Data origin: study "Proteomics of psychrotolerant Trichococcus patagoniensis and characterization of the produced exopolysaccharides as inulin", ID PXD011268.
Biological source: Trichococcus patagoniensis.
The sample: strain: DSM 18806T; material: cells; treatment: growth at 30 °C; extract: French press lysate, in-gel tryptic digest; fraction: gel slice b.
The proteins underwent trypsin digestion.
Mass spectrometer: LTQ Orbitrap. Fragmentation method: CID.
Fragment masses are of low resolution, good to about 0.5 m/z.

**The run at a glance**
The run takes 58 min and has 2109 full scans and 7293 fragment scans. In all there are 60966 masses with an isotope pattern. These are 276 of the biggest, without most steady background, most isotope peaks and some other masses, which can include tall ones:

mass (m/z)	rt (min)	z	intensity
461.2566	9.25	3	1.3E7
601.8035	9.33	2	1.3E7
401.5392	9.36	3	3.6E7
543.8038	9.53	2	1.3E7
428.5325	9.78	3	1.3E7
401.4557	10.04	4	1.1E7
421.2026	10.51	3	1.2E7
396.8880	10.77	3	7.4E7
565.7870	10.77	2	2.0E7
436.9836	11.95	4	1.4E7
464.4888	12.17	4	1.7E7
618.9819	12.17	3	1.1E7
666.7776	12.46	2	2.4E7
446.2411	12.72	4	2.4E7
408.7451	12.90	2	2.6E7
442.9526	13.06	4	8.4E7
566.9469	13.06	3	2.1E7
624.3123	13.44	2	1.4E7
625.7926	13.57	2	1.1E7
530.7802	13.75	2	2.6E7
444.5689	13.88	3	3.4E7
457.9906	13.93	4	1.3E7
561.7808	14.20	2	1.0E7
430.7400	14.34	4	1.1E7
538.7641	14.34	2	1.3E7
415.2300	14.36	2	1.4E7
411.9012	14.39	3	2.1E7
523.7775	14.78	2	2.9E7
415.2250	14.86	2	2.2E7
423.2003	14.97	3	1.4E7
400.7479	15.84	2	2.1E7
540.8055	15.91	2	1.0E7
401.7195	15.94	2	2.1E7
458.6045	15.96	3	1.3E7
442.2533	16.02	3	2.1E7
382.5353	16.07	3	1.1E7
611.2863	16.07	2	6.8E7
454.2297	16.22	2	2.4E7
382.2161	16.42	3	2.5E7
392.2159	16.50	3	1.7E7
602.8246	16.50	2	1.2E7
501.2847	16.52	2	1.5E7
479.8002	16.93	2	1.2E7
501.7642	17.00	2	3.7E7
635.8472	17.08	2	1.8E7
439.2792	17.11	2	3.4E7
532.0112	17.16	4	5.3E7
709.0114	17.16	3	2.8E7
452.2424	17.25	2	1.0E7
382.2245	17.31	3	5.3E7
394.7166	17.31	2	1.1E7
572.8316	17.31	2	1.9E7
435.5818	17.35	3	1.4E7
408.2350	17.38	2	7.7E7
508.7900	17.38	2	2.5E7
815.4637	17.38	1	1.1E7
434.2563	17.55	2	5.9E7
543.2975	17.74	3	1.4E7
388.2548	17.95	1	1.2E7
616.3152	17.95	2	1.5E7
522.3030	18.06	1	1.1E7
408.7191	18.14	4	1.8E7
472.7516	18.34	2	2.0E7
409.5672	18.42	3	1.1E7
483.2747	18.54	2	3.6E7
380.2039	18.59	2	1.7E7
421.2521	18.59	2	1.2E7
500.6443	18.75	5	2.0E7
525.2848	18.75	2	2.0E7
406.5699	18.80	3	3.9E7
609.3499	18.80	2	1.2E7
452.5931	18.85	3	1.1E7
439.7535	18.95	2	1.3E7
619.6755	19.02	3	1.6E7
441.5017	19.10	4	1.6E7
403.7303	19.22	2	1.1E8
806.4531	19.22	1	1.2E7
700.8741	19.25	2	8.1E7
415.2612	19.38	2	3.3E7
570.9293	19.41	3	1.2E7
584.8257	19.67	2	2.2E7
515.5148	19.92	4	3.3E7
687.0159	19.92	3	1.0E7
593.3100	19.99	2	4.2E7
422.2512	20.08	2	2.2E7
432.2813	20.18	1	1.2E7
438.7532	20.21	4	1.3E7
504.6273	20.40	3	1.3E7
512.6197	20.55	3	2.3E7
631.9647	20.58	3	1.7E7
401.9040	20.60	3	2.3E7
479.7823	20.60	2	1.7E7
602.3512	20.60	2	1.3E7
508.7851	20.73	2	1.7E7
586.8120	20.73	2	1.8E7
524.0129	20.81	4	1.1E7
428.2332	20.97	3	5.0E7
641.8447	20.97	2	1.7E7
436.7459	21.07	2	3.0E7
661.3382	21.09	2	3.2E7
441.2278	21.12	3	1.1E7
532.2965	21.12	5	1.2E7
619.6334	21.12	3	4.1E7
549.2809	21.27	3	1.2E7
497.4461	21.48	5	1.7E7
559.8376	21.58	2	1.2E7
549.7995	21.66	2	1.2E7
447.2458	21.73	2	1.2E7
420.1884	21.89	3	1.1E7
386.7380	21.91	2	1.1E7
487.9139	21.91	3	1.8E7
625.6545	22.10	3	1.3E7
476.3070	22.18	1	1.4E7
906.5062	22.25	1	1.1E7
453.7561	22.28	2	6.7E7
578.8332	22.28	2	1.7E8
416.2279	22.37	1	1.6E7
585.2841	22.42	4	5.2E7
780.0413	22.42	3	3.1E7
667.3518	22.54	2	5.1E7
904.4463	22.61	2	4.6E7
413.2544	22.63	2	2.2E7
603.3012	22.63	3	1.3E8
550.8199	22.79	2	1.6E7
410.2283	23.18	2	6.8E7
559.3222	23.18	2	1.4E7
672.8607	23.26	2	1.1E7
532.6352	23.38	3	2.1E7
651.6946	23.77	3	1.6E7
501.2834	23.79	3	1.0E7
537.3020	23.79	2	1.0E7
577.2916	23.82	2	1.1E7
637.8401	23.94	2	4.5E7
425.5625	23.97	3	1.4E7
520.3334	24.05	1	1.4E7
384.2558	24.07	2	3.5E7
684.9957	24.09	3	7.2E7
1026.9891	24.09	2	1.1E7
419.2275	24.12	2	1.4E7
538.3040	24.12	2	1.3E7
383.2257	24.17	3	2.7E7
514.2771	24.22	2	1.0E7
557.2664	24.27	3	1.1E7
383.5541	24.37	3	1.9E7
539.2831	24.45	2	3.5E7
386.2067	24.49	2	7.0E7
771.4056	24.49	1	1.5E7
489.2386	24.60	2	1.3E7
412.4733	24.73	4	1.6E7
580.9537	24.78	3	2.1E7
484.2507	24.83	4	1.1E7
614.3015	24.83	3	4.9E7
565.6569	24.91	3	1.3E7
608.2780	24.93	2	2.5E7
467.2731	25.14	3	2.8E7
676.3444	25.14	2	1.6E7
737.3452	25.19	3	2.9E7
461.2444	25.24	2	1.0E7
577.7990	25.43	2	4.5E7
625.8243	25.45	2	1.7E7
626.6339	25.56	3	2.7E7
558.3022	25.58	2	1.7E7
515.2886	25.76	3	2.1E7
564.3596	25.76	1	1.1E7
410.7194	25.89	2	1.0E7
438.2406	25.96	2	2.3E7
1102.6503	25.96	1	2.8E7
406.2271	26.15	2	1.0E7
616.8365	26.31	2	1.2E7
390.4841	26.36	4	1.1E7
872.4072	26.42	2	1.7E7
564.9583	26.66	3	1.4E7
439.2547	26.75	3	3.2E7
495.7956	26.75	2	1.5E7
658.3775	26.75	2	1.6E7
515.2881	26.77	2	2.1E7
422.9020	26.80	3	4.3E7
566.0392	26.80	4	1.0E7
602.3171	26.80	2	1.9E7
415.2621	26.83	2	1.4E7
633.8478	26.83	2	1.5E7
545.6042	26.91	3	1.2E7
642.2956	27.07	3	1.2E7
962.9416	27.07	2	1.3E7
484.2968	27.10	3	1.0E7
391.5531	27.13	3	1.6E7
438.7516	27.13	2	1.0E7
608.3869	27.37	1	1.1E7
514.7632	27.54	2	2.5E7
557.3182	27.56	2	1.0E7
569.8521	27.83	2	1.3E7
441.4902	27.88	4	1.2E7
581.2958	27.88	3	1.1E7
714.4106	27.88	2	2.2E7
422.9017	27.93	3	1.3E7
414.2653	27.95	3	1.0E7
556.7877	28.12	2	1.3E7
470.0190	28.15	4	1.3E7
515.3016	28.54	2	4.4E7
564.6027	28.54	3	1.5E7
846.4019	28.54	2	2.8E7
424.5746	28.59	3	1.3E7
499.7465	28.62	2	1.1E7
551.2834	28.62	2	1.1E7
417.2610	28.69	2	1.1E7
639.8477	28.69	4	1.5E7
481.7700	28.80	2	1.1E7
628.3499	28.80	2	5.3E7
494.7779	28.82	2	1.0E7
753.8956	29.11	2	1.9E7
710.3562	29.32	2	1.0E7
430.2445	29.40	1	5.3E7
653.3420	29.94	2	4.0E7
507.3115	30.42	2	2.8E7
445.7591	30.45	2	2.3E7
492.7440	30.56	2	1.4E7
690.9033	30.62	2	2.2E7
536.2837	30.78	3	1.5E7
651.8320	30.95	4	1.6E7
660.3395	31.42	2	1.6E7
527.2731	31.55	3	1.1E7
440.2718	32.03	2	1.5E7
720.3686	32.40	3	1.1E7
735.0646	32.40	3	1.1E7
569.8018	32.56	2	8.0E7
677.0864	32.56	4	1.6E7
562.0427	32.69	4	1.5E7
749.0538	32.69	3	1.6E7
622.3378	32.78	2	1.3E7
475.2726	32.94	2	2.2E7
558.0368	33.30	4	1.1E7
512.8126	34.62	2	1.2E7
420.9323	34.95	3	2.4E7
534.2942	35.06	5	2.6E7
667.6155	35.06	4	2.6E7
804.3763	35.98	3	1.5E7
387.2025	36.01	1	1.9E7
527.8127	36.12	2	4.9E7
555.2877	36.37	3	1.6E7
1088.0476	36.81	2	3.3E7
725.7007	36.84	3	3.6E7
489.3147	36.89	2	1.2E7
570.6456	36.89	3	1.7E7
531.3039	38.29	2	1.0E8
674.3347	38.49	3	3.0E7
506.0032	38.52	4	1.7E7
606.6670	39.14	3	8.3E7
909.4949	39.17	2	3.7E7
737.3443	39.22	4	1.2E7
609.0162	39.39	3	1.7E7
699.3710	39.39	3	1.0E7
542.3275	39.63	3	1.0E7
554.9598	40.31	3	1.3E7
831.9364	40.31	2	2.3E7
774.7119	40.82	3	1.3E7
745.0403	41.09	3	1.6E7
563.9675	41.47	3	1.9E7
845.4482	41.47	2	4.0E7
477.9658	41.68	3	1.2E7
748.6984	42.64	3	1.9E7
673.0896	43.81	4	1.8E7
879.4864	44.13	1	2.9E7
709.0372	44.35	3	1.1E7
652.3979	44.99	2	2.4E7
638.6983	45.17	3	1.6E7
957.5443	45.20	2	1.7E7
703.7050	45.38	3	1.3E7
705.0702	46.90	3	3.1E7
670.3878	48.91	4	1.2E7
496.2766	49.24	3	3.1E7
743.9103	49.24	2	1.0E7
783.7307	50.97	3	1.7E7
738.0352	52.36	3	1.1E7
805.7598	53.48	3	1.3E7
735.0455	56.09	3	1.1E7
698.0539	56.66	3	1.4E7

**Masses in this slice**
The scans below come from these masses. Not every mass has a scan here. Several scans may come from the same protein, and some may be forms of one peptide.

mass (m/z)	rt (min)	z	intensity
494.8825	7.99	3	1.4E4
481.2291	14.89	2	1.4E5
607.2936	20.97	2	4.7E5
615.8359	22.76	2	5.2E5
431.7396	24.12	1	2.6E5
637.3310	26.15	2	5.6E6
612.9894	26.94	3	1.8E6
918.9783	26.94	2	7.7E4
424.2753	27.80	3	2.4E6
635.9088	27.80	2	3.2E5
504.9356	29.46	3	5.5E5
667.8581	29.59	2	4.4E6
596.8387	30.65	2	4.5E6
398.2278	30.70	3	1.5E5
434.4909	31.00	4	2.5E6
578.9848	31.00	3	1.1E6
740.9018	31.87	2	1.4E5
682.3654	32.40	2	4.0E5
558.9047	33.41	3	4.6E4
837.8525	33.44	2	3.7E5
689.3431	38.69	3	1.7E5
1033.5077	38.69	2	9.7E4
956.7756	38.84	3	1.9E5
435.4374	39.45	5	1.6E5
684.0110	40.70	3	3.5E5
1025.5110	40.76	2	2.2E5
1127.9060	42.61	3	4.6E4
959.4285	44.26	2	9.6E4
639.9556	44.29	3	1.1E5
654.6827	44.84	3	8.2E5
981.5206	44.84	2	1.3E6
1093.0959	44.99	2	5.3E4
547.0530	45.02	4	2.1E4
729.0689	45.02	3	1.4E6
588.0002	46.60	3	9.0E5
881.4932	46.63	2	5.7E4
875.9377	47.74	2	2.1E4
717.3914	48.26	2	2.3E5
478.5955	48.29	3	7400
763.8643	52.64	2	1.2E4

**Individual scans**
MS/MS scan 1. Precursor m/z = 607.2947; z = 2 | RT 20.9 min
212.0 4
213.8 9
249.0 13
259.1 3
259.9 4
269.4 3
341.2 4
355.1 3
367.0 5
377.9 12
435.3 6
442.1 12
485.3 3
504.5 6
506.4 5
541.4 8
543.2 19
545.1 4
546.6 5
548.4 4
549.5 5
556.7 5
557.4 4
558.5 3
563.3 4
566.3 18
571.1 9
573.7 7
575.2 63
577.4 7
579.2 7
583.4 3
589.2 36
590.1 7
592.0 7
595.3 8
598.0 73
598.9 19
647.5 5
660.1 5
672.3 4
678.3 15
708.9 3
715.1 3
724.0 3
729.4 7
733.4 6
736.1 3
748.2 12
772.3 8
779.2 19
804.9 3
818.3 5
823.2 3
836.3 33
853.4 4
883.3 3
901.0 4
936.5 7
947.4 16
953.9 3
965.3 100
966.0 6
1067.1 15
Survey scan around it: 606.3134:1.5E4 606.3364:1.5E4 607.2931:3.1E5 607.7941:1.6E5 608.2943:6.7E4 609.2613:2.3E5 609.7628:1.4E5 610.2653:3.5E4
Best hit: TM[Oxidation]EGTAM[Oxidation]SLLK
Estimated probability: 99%
Assignments:
259.9: y2
678.3: y6
779.2: y7
836.3: y8
965.3: y9
249.0: b2
377.9: b3
1067.1: b10
355.1: y3-H2O
442.1: y4-H2O
818.3: y8-H2O
947.4: y9-H2O
589.2: b6-H2O
736.1: b7-H2O
823.2: b8-H2O
598.0: parent-H2O²⁺

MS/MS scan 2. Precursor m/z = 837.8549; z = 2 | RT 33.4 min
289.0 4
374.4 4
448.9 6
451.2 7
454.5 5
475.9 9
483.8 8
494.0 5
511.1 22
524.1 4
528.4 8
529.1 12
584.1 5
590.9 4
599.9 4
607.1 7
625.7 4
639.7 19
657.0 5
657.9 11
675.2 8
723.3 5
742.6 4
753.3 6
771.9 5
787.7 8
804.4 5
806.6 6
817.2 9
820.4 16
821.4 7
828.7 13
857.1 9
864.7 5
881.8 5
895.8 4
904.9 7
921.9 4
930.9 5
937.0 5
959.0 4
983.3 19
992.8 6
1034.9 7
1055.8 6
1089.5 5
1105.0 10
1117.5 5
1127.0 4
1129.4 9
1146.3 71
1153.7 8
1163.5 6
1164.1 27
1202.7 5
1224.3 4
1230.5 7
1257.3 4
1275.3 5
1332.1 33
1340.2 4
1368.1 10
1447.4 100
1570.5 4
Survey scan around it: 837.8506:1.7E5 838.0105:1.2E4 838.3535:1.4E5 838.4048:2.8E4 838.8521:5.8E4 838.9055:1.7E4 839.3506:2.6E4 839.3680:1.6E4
Best hit: NLDGEYDDLEGFC[Carbamidomethyl]K
Estimated probability: 99%
Assignments:
753.3: y6
983.3: y8
1146.3: y9
1275.3: y10
1447.4: y12
529.1: b5
289.0: y2-H2O
1257.3: y10-H2O
657.9: y11-H2O²⁺
675.2: b6-NH3
511.1: y4 or b5-H2O
828.7: parent-H2O²⁺

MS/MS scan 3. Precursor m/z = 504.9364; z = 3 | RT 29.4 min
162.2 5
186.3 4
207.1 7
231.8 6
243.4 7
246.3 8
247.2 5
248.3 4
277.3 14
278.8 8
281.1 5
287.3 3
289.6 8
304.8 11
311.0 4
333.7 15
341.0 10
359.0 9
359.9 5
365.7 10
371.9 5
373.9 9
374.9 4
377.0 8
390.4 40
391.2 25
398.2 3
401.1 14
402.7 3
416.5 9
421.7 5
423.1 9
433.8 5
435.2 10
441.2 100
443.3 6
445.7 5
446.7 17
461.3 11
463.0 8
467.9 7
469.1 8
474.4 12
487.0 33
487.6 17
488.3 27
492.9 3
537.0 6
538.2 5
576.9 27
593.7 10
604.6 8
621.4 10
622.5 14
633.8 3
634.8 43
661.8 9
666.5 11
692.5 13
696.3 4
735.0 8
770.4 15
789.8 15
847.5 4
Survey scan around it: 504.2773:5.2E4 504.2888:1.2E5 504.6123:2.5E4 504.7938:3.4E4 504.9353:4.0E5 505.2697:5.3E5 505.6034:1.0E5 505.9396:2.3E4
Best hit: NREHEILFIDAR
Estimated probability: 99%
Assignments:
246.3: y2
474.4: y4
621.4: y5
847.5: y7
666.5: b5
333.7: b5²⁺
390.4: b6²⁺
576.9: b9²⁺
634.8: b10²⁺

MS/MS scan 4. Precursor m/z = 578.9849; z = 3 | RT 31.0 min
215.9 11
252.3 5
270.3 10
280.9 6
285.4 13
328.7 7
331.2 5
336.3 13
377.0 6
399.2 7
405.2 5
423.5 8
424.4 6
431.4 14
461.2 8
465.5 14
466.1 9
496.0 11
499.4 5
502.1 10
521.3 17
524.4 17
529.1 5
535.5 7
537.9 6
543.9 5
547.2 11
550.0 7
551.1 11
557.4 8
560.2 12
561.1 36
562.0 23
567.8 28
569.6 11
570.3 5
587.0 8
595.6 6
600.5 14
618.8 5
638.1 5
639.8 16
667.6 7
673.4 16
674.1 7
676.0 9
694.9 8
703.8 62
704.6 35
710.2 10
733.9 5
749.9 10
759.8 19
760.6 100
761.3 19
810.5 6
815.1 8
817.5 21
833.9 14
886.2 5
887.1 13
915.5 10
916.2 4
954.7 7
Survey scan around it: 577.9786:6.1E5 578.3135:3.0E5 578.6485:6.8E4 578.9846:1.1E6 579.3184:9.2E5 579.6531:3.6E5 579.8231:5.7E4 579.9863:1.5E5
Best hit: TNIGNIFTGIKDGKEK
Estimated probability: 98%
Assignments:
704.6: y6
703.8: y13²⁺
431.4: b8²⁺
638.1: b12²⁺
760.6: b7 or y14²⁺
817.5: y7 or y15²⁺

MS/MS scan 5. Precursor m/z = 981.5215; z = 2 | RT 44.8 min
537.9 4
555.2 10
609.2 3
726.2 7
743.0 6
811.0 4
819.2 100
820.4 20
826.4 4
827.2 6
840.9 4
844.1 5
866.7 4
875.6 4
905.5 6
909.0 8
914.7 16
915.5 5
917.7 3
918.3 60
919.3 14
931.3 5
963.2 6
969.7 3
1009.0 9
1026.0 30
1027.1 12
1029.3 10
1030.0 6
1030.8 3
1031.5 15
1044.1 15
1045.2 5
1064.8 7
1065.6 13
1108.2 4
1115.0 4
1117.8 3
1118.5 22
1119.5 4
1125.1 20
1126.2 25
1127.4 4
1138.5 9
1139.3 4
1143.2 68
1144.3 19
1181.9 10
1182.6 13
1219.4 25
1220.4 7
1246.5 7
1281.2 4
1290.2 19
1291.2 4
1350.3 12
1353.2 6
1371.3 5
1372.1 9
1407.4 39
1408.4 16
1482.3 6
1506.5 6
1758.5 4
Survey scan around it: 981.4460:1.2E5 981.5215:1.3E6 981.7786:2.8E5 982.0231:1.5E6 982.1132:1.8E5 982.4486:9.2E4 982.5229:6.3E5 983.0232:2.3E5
Best hit: VLENVGMTSIVPIEFEGK
Estimated probability: 99%
Assignments:
609.2: y5
819.2: y7
918.3: y8
1031.5: y9
1118.5: y10
1219.4: y11
1350.3: y12
1407.4: y13
1506.5: y14
555.2: b5
743.0: b7
844.1: b8
931.3: b9
1044.1: b10
1143.2: b11
537.9: b5-NH3
726.2: b7-NH3
827.2: b8-NH3
1126.2: b11-NH3
919.3: y8 13C
1045.2: b10 13C
1119.5: y10 13C
1127.4: b11-NH3 13C
1144.3: b11 13C
1220.4: y11 13C
1408.4: y13 13C

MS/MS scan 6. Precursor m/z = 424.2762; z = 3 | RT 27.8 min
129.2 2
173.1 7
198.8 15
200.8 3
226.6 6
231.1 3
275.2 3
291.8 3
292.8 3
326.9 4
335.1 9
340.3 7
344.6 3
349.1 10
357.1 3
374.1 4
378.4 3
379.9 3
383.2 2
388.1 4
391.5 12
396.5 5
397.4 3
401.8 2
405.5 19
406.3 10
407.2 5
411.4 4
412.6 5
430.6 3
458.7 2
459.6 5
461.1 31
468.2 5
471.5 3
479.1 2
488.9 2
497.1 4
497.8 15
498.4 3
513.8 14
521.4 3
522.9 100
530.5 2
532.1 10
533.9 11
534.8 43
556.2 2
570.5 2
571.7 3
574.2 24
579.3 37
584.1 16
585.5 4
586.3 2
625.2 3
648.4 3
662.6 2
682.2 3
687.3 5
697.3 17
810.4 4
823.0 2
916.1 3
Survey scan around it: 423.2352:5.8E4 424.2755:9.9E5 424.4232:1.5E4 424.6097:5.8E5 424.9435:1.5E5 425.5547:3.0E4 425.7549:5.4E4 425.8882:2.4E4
Best hit: LIKTQLLSGGLK
Estimated probability: 99%
Assignments:
374.1: y4
461.1: y5
574.2: y6
687.3: y7
458.7: y9²⁺
522.9: y10²⁺
579.3: y11²⁺
584.1: b5
697.3: b6
810.4: b7
405.5: b7²⁺
357.1: y4-NH3
335.1: y7-H2O²⁺
513.8: y10-H2O²⁺
349.1: b6²⁺ or y10³⁺
497.8: b10-NH3²⁺ or b10-H2O²⁺

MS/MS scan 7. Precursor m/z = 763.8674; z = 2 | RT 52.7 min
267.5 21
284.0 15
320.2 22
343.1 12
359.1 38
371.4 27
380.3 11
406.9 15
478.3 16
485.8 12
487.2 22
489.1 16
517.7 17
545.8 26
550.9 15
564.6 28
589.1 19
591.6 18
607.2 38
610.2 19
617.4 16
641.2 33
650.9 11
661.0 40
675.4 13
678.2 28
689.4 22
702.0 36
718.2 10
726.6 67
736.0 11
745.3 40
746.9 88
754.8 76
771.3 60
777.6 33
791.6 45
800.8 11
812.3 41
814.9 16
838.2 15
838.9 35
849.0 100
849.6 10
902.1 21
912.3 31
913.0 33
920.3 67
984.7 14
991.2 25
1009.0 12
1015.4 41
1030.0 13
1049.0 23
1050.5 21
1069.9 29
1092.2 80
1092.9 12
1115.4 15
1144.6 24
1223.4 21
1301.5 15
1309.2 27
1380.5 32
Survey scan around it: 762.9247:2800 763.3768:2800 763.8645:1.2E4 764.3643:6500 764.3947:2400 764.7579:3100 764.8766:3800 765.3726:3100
Best hit: MGDMTAELAELFAK
Estimated probability: 99%
Assignments:
478.3: y4
678.2: y6
791.6: y7
920.3: y8
991.2: y9
1092.2: y10
1223.4: y11
736.0: b7
849.0: b8
1380.5: b13
718.2: b7-H2O
902.1: b9-H2O
406.9: a4
589.1: b6-H2O or y5-H2O
607.2: y5 or b6
754.8: parent-H2O²⁺

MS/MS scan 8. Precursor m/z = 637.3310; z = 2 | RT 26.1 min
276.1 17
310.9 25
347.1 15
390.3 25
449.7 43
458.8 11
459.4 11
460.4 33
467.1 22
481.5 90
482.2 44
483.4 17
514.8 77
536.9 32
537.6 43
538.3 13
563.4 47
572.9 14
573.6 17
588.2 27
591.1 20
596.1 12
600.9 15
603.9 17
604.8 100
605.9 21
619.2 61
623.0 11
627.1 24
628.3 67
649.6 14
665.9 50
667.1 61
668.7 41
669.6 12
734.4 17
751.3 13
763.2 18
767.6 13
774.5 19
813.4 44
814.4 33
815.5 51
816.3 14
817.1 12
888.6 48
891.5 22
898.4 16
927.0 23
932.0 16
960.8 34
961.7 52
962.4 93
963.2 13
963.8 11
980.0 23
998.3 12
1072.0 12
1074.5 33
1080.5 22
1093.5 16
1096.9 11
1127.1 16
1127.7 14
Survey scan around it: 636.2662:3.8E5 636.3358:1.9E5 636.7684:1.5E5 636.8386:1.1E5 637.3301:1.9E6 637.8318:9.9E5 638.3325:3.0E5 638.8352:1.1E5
Best hit: GAAWNSVQIAEK
Estimated probability: 99%
Assignments:
276.1: y2
347.1: y3
460.4: y4
588.2: y5
774.5: y7
888.6: y8
1074.5: y9
537.6: y9²⁺
573.6: y10²⁺
998.3: b10
1127.7: b11
482.2: b5-H2O
628.3: parent-H2O²⁺

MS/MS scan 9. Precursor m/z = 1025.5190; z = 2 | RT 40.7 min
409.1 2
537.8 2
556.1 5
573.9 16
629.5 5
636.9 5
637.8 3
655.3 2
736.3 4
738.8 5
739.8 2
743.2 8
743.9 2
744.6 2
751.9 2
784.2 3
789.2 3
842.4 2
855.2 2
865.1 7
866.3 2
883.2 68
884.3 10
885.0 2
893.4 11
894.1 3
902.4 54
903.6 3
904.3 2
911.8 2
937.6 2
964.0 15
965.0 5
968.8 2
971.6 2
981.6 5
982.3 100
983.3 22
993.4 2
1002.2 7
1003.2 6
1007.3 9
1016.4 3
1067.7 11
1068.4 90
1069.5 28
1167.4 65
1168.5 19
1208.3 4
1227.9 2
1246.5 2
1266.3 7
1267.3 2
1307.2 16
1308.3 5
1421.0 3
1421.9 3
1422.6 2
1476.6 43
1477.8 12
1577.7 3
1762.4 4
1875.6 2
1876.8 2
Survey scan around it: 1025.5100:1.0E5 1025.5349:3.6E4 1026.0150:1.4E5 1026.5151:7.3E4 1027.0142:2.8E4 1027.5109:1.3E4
Best hit: MDPETPLVVPEVNPEDLR
Estimated probability: 99%
Assignments:
743.2: y6
842.4: y7
1068.4: y9
1167.4: y10
1266.3: y11
1476.6: y13
738.8: y13²⁺
1577.7: y14
789.2: y14²⁺
902.4: y16²⁺
573.9: b5
784.2: b7
883.2: b8
982.3: b9
1208.3: b11
1875.6: b17
893.4: y16-H2O²⁺
556.1: b5-H2O
865.1: b8-H2O
855.2: a8
1016.4: parent-H2O²⁺
866.3: b8-H2O 13C
884.3: b8 13C
983.3: b9 13C
1069.5: y9 13C
1168.5: y10 13C
1267.3: y11 13C
1477.8: y13 13C
1876.8: b17 13C

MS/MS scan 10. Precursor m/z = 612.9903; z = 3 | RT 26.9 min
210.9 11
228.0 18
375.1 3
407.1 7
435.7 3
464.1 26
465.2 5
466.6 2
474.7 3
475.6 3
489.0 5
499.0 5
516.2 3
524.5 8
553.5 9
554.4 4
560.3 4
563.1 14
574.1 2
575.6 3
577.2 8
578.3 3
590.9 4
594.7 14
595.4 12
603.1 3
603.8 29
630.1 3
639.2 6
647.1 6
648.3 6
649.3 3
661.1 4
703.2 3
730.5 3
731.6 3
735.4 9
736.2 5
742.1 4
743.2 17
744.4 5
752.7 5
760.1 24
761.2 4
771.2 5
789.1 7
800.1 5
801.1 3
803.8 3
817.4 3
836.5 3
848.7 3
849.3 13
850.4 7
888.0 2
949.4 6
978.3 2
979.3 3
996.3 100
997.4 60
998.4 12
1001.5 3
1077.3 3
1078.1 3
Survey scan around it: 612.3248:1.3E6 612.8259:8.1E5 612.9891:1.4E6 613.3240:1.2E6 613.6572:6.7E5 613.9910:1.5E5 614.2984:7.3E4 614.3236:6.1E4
Best hit: MKEYNVAIVGATGAVGEK
Estimated probability: 90%
Assignments:
560.3: y6
1001.5: y11
836.5: b7
949.4: b8
553.5: b10²⁺
577.2: y13-H2O²⁺
648.3: b5-H2O

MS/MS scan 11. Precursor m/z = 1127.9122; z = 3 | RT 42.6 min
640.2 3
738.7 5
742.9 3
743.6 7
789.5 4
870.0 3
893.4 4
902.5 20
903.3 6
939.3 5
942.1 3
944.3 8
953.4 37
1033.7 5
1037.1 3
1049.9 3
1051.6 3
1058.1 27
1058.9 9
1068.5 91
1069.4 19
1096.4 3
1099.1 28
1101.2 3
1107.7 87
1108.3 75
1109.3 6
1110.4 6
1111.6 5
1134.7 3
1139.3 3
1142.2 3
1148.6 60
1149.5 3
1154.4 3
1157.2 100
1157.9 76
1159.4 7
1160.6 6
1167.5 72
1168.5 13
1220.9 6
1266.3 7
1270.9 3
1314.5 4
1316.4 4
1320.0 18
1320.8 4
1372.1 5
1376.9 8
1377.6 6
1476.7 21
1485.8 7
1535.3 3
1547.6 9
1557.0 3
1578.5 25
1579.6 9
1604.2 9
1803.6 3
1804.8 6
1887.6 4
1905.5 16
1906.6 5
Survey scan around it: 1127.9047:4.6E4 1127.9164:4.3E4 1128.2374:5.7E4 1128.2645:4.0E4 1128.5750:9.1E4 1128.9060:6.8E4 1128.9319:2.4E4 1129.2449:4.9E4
Relative to scan 9, the neutral mass is about 1331.69 Da heavier. The peaks in common include scan 9's y9, y10, y11, y13, y13²⁺ and y16²⁺. Moved by the same mass: that scan's b5 to 1905.5 (b18 here).
Best hit: AGAIVIDNTSAFRM[Oxidation]DPETPLVVPEVNPEDLR
Estimated probability: 99%
Assignments:
1068.5: y9
1167.5: y10
1266.3: y11
1476.7: y13
738.7: y13²⁺
902.5: y16²⁺
1314.5: y23²⁺
1485.8: y26²⁺
1535.3: y27²⁺
640.2: b7
942.1: b10
1316.4: b13
1578.5: b15
1804.8: b17
1905.5: b18
953.4: b18²⁺
1058.1: b20²⁺
1107.7: b21²⁺
1157.2: b22²⁺
1320.0: b25²⁺
1376.9: b26²⁺
1547.6: b29²⁺
1604.2: b30²⁺
1887.6: b18-H2O
944.3: b18-H2O²⁺
1099.1: b21-H2O²⁺
1148.6: b22-H2O²⁺
1069.4: y9 13C
1168.5: y10 13C
1579.6: b15 13C
1906.6: b18 13C

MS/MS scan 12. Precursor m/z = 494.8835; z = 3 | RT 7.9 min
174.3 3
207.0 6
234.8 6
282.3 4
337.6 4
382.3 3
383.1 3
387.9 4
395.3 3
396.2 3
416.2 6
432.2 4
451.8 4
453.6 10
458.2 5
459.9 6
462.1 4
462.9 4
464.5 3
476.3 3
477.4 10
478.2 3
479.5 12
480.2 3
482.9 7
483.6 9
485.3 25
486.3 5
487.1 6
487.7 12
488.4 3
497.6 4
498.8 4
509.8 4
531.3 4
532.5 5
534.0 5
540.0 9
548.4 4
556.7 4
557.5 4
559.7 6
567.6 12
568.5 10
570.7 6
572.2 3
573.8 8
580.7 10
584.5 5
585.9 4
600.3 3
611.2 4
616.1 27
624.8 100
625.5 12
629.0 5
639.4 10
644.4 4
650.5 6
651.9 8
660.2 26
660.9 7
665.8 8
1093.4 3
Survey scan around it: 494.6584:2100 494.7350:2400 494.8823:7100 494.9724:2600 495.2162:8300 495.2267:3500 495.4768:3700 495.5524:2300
Best hit: YANC[Carbamidomethyl]ANPSC[Carbamidomethyl]NRR
Estimated probability: 99%
Assignments:
395.3: y6²⁺
487.7: y8²⁺
624.8: y10²⁺
660.2: y11²⁺
396.2: b7²⁺
616.1: y10-H2O²⁺
207.0: a2
567.6: y9²⁺ or b10-H2O²⁺

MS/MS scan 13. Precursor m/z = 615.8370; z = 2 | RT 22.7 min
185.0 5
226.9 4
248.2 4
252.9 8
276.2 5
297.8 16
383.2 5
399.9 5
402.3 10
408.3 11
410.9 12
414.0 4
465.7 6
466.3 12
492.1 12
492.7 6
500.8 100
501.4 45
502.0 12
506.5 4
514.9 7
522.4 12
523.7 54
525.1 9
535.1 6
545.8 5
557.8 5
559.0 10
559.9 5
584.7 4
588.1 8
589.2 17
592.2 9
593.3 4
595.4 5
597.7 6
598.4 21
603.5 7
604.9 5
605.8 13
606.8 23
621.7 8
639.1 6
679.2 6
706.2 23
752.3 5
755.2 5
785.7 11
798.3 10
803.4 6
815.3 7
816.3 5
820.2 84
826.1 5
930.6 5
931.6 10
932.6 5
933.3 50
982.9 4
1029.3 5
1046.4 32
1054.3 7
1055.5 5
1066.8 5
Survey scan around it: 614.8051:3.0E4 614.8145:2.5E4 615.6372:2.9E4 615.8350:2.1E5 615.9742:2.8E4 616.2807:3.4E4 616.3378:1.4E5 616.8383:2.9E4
Best hit: IALLNNGSEATK
Estimated probability: 99%
Assignments:
535.1: y5
592.2: y6
706.2: y7
820.2: y8
410.9: y8²⁺
933.3: y9
1046.4: y10
523.7: y10²⁺
185.0: b2
525.1: b5
639.1: b6
679.2: b7-NH3
383.2: a4
606.8: parent-H2O²⁺
593.3: y6 13C

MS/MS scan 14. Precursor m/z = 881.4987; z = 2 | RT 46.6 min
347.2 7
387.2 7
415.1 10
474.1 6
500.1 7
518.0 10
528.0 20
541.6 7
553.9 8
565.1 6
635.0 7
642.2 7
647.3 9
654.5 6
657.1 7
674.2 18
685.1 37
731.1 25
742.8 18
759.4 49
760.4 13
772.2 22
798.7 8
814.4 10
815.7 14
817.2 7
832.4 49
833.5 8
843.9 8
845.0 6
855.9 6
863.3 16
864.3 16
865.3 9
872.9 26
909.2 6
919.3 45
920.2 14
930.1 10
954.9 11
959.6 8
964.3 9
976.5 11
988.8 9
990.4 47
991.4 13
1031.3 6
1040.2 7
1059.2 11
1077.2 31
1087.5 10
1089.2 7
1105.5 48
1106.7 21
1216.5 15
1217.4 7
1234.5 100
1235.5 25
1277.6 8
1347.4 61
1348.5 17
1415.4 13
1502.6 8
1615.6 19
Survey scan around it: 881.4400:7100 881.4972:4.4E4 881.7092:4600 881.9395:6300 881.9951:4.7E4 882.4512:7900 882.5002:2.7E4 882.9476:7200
Best hit: MLGLLEDASFPIKSLK
Estimated probability: 99%
Assignments:
685.1: y6
832.4: y7
919.3: y8
990.4: y9
1105.5: y10
1234.5: y11
1347.4: y12
674.2: y12²⁺
731.1: y13²⁺
759.4: y14²⁺
815.7: y15²⁺
415.1: b4
528.0: b5
657.1: b6
772.2: b7
930.1: b9
1077.2: b10
1415.4: b13
1502.6: b14
1615.6: b15
1216.5: y11-H2O
1059.2: b10-H2O
387.2: a4
500.1: a5
833.5: y7 13C
920.2: y8 13C
991.4: y9 13C
1106.7: y10 13C
1235.5: y11 13C
1348.5: y12 13C

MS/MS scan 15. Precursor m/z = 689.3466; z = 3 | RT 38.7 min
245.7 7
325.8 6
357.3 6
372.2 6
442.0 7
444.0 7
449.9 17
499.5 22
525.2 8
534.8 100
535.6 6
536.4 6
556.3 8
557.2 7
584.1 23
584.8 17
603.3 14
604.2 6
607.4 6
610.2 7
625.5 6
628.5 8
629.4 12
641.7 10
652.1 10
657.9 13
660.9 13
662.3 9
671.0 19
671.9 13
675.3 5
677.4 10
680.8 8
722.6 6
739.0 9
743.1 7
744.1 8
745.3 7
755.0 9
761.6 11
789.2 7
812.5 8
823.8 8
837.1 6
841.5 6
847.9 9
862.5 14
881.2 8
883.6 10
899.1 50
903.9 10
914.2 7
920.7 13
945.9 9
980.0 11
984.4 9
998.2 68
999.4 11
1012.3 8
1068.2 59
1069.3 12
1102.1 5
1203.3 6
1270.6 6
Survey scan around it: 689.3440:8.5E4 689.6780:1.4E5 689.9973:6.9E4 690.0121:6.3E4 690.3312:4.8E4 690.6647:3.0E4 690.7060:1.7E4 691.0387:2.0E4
Against scan 9, the neutral mass is about 15.99 Da heavier. The peaks in common include scan 9's y6, y9, y13²⁺ and y14²⁺. Shifted by that mass: that scan's b8 to 899.1, b9 to 998.2.
Best hit: M[Oxidation]DPETPLVVPEVNPEDLR
Estimated probability: 90%
Assignments:
743.1: y6
372.2: y6²⁺
1068.2: y9
534.8: y9²⁺
584.1: y10²⁺
739.0: y13²⁺
789.2: y14²⁺
899.1: b8
998.2: b9
499.5: b9²⁺
662.3: b12²⁺
1069.3: y9 13C

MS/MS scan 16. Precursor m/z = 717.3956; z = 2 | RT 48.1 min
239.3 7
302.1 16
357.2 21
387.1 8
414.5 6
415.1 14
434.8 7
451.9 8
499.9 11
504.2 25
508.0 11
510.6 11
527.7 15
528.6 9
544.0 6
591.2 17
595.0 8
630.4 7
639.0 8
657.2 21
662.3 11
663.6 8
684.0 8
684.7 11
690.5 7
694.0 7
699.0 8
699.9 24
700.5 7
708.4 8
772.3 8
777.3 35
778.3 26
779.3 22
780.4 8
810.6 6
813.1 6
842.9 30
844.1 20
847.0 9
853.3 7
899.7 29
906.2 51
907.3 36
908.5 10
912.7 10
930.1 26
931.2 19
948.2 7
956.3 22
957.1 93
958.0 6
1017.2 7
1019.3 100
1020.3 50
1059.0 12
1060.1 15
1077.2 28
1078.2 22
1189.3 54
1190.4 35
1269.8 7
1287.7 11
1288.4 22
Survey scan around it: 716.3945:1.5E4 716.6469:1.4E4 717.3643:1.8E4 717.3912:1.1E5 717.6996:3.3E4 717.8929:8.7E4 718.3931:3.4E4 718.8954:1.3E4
Compared with scan 14, this peptide measures about 328.21 Da lighter. Recurring here: scan 14's b4, b6 and b7. Moved by the same mass: that scan's b15 to 1287.7 (b12 here), y6 to 357.2 (y3 here), y7 to 504.2 (y4 here), y8 to 591.2 (y5 here), y9 to 662.3 (y6 here).
Best hit: MLGLLEDASFPIK
Estimated probability: 99%
Assignments:
357.2: y3
504.2: y4
591.2: y5
662.3: y6
777.3: y7
906.2: y8
1019.3: y9
1189.3: y11
302.1: b3
415.1: b4
657.2: b6
772.3: b7
1287.7: b12
387.1: a4
708.4: parent-H2O²⁺
907.3: y8 13C
1020.3: y9 13C
1190.4: y11 13C

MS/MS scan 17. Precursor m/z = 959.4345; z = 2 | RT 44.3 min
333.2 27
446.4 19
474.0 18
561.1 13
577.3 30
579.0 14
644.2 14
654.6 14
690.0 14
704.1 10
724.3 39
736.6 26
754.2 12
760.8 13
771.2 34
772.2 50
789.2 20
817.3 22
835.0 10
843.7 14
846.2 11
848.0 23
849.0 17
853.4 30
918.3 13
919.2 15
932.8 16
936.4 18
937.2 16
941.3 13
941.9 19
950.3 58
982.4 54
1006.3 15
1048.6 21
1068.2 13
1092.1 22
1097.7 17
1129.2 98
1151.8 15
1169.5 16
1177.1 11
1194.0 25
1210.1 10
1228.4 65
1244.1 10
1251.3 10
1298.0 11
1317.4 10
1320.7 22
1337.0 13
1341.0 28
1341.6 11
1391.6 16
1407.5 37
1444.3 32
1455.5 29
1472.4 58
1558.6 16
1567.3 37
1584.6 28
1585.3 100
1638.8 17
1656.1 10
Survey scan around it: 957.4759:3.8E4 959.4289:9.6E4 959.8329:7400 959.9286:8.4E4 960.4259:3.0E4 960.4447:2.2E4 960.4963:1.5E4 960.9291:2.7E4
Best hit: C[Carbamidomethyl]AQNSEVFEEFMIASR
Estimated probability: 99%
Assignments:
333.2: y3
446.4: y4
577.3: y5
724.3: y6
853.4: y7
982.4: y8
1129.2: y9
1228.4: y10
1444.3: y12
1558.6: y13
843.7: y14²⁺
474.0: b4
561.1: b5
690.0: b6
789.2: b7
936.4: b8
1341.6: b11
1472.4: b12
771.2: b7-H2O
772.2: b7-NH3
918.3: b8-H2O
919.2: b8-NH3
1455.5: b12-NH3
950.3: parent-H2O²⁺

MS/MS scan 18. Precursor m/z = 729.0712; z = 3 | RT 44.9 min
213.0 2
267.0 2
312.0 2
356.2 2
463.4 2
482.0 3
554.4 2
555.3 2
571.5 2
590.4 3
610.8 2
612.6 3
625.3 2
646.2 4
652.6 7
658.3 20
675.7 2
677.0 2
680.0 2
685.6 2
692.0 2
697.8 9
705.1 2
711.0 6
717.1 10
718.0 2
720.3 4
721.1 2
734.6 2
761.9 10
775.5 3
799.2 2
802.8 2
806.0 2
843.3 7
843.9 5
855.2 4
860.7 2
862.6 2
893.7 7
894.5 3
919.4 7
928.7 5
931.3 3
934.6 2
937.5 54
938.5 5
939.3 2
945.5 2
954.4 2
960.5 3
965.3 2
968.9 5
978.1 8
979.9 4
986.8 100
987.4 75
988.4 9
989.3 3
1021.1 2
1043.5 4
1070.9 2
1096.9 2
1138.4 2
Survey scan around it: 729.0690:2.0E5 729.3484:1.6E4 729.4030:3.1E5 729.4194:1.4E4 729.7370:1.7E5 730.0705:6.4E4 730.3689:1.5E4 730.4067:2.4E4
Best hit: VIVSTYQAVSGAGLHALEELK
Estimated probability: 90%
Assignments:
697.8: y14²⁺
761.9: y15²⁺
937.5: y18²⁺
986.8: y19²⁺
658.3: y19³⁺
1043.5: y20²⁺
934.6: y8-H2O
978.1: y19-H2O²⁺

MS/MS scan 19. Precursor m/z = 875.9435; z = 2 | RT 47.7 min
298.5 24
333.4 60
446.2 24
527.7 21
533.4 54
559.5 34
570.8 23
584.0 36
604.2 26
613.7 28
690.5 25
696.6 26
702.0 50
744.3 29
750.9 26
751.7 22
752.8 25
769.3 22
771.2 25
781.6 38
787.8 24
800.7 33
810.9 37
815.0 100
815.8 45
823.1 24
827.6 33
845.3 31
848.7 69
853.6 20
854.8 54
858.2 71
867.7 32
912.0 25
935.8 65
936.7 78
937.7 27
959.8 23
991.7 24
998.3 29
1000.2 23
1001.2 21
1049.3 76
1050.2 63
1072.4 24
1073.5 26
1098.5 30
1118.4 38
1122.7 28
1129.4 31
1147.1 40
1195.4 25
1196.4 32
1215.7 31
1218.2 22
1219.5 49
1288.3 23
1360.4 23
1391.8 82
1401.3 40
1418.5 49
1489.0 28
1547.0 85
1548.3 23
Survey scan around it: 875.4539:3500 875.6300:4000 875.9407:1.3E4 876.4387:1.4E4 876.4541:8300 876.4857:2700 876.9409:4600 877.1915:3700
Best hit: VYEYFLGQFASIEGK
Estimated probability: 99%
Assignments:
446.2: y4
533.4: y5
604.2: y6
1049.3: y10
1196.4: y11
702.0: b5
815.0: b6
1000.2: b8
1218.2: b10
1418.5: b12
1129.4: b9-H2O
1288.3: b11-NH3
1050.2: y10 13C

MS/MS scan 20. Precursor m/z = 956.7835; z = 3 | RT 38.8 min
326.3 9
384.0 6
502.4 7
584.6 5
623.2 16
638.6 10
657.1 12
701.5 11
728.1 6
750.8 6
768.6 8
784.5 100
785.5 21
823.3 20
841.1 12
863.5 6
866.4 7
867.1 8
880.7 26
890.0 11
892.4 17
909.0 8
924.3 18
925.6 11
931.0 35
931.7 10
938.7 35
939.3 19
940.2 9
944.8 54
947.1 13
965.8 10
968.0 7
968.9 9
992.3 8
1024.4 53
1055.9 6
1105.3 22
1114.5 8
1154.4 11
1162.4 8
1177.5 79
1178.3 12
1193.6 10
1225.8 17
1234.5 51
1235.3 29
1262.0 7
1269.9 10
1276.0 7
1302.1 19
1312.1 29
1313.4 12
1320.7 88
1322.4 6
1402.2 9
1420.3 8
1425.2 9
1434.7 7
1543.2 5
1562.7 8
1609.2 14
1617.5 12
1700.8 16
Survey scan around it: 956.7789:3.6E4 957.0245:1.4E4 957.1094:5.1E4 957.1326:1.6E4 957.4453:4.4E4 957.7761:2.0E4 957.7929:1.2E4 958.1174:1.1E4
Best hit: EVTANGSYWENGEWIETEPMEIKR
Estimated probability: 90%
Assignments:
502.4: y8²⁺
866.4: y14²⁺
931.0: y15²⁺
1024.4: y16²⁺
1105.3: y17²⁺
1177.5: y19²⁺
1234.5: y20²⁺
1269.9: y21²⁺
1320.7: y22²⁺
1162.4: b20²⁺
1114.5: y9-H2O

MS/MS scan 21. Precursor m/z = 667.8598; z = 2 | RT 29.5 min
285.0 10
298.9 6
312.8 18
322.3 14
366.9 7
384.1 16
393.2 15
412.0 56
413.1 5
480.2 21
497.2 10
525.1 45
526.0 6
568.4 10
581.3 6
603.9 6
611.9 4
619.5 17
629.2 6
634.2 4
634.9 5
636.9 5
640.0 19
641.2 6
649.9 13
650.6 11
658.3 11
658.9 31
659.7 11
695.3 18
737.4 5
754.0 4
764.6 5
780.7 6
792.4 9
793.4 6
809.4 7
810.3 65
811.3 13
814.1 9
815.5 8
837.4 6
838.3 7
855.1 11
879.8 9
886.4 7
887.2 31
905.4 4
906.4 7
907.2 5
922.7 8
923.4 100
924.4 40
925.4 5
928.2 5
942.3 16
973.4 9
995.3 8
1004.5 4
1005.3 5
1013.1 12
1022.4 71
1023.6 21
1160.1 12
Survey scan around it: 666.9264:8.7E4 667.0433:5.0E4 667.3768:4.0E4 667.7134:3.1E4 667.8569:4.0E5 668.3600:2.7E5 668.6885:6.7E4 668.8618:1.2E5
Best hit: AGAIVIDNTSAFR
Estimated probability: 99%
Assignments:
322.3: y2
393.2: y3
480.2: y4
581.3: y5
695.3: y6
810.3: y7
923.4: y8
1022.4: y9
568.4: y10²⁺
603.9: y11²⁺
412.0: b5
525.1: b6
640.0: b7
855.1: b9
942.3: b10
905.4: y8-H2O
906.4: y8-NH3
1004.5: y9-H2O
1005.3: y9-NH3
737.4: b8-NH3
837.4: b9-H2O
838.3: b9-NH3
995.3: b11-H2O
285.0: a4
384.1: a5
497.2: a6
658.9: parent-H2O²⁺
413.1: b5 13C
526.0: b6 13C
641.2: b7 13C
811.3: y7 13C
907.2: y8-NH3 13C
924.4: y8 13C
1023.6: y9 13C

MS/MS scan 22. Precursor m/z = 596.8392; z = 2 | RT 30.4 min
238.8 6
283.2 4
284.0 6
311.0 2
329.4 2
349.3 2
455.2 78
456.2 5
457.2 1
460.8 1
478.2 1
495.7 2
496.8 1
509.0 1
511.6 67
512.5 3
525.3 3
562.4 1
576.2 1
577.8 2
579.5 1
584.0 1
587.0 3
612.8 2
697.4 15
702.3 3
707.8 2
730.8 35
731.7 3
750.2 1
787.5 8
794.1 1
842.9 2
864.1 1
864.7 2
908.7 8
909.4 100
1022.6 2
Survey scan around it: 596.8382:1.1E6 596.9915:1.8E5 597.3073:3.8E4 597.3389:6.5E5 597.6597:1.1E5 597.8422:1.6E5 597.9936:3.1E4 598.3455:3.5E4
Best hit: AVLPDPASLGPR
Estimated probability: 90%
Assignments:
329.4: y3
697.4: y7
909.4: y9
455.2: y9²⁺
511.6: y10²⁺
284.0: b3

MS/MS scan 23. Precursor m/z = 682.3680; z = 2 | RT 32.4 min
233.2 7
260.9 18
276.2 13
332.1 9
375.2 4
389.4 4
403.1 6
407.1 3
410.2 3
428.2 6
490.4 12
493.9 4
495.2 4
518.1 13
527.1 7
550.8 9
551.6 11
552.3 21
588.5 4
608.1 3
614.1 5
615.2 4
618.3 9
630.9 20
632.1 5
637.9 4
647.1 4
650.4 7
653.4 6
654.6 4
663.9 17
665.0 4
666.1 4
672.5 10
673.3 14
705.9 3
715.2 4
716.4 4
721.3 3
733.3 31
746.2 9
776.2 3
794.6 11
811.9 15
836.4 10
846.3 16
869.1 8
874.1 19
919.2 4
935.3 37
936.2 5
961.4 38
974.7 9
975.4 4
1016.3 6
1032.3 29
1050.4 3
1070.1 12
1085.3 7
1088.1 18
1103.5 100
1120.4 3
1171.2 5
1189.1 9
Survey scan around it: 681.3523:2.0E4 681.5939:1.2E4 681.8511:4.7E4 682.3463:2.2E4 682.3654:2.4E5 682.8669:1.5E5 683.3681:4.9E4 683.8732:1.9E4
Best hit: FIAADLDQTITR
Estimated probability: 99%
Assignments:
276.2: y2
490.4: y4
618.3: y5
733.3: y6
846.3: y7
961.4: y8
1032.3: y9
1103.5: y10
552.3: y10²⁺
260.9: b2
332.1: b3
403.1: b4
518.1: b5
746.2: b7
874.1: b8
975.4: b9
715.2: y6-H2O
1085.3: y10-H2O
375.2: a4
673.3: parent-H2O²⁺

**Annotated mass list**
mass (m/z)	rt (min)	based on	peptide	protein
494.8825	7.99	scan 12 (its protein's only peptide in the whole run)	YANC[Carbamidomethyl]ANPSC[Carbamidomethyl]NRR	trhO (rests on one peptide)
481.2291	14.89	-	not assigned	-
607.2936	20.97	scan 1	TM[Oxidation]EGTAM[Oxidation]SLLK	plsX
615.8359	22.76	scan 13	IALLNNGSEATK	plsX
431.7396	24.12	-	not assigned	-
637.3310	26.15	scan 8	GAAWNSVQIAEK	asd
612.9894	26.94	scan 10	MKEYNVAIVGATGAVGEK	asd
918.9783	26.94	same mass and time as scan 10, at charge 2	MKEYNVAIVGATGAVGEK	asd
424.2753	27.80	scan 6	LIKTQLLSGGLK	plsX
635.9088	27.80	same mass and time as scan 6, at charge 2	LIKTQLLSGGLK	plsX
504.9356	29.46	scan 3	NREHEILFIDAR	site-specific DNA-methyltransferase (adenine-specific) (A0A2T5IL33)
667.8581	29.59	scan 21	AGAIVIDNTSAFR	asd
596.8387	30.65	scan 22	AVLPDPASLGPR	Carboxynorspermidine dehydrogenase (A0A2T5IAU4)
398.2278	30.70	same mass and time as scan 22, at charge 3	AVLPDPASLGPR	Carboxynorspermidine dehydrogenase (A0A2T5IAU4)
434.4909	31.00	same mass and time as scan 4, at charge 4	TNIGNIFTGIKDGKEK	Carboxynorspermidine dehydrogenase (A0A2T5IAU4)
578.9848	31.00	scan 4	TNIGNIFTGIKDGKEK	Carboxynorspermidine dehydrogenase (A0A2T5IAU4)
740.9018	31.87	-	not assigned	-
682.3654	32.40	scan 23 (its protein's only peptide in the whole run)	FIAADLDQTITR	GTP cyclohydrolase 1 type 2 homolog (A0A2T5ILM7) (rests on one peptide)
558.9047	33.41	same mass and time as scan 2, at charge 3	NLDGEYDDLEGFC[Carbamidomethyl]K	site-specific DNA-methyltransferase (adenine-specific) (A0A2T5IL33)
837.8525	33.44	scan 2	NLDGEYDDLEGFC[Carbamidomethyl]K	site-specific DNA-methyltransferase (adenine-specific) (A0A2T5IL33)
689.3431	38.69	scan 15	M[Oxidation]DPETPLVVPEVNPEDLR	asd
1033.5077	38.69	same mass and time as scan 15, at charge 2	M[Oxidation]DPETPLVVPEVNPEDLR	asd
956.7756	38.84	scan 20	EVTANGSYWENGEWIETEPMEIKR	Carboxynorspermidine dehydrogenase (A0A2T5IAU4)
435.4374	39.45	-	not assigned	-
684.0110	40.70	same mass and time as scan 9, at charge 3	MDPETPLVVPEVNPEDLR	asd
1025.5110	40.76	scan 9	MDPETPLVVPEVNPEDLR	asd
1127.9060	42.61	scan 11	AGAIVIDNTSAFRM[Oxidation]DPETPLVVPEVNPEDLR	asd
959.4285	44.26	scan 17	C[Carbamidomethyl]AQNSEVFEEFMIASR	Carboxynorspermidine dehydrogenase (A0A2T5IAU4)
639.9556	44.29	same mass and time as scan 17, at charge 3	C[Carbamidomethyl]AQNSEVFEEFMIASR	Carboxynorspermidine dehydrogenase (A0A2T5IAU4)
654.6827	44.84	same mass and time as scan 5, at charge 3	VLENVGMTSIVPIEFEGK	Carboxynorspermidine dehydrogenase (A0A2T5IAU4)
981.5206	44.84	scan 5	VLENVGMTSIVPIEFEGK	Carboxynorspermidine dehydrogenase (A0A2T5IAU4)
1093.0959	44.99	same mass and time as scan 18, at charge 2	VIVSTYQAVSGAGLHALEELK	asd
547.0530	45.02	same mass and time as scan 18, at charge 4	VIVSTYQAVSGAGLHALEELK	asd
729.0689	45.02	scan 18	VIVSTYQAVSGAGLHALEELK	asd
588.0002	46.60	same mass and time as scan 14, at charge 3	MLGLLEDASFPIKSLK	asd
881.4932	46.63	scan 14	MLGLLEDASFPIKSLK	asd
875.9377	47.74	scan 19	VYEYFLGQFASIEGK	site-specific DNA-methyltransferase (adenine-specific) (A0A2T5IL33)
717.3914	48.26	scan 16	MLGLLEDASFPIK	asd
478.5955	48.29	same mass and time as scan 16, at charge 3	MLGLLEDASFPIK	asd
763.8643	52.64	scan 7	MGDMTAELAELFAK	site-specific DNA-methyltransferase (adenine-specific) (A0A2T5IL33)

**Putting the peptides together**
- Scans 1, 6 and 13: 3 peptides of Phosphate acyltransferase (plsX, A0A2T5IAE9). These scans cover residues 178-189 and 239-261 of its 346 residues.
- Scans 2, 3, 7 and 19: 4 peptides of site-specific DNA-methyltransferase (adenine-specific) (C8U37_10867, A0A2T5IL33). These scans cover residues 154-168, 385-396, 426-439 and 475-488 of its 507 residues.
- Scans 4, 5, 17, 20 and 22: 5 peptides of Carboxynorspermidine dehydrogenase (C8U37_12522, A0A2T5IAU4). These scans cover residues 20-35, 194-217, 266-283, 293-304 and 309-324 of its 403 residues.
- Scans 8, 9, 10, 11, 14, 15, 16, 18 and 21: 8 peptides of Aspartate-semialdehyde dehydrogenase (asd, A0A2T5IRF1). These scans cover residues 2-35, 89-119, 151-171 and 328-339 of its 346 residues.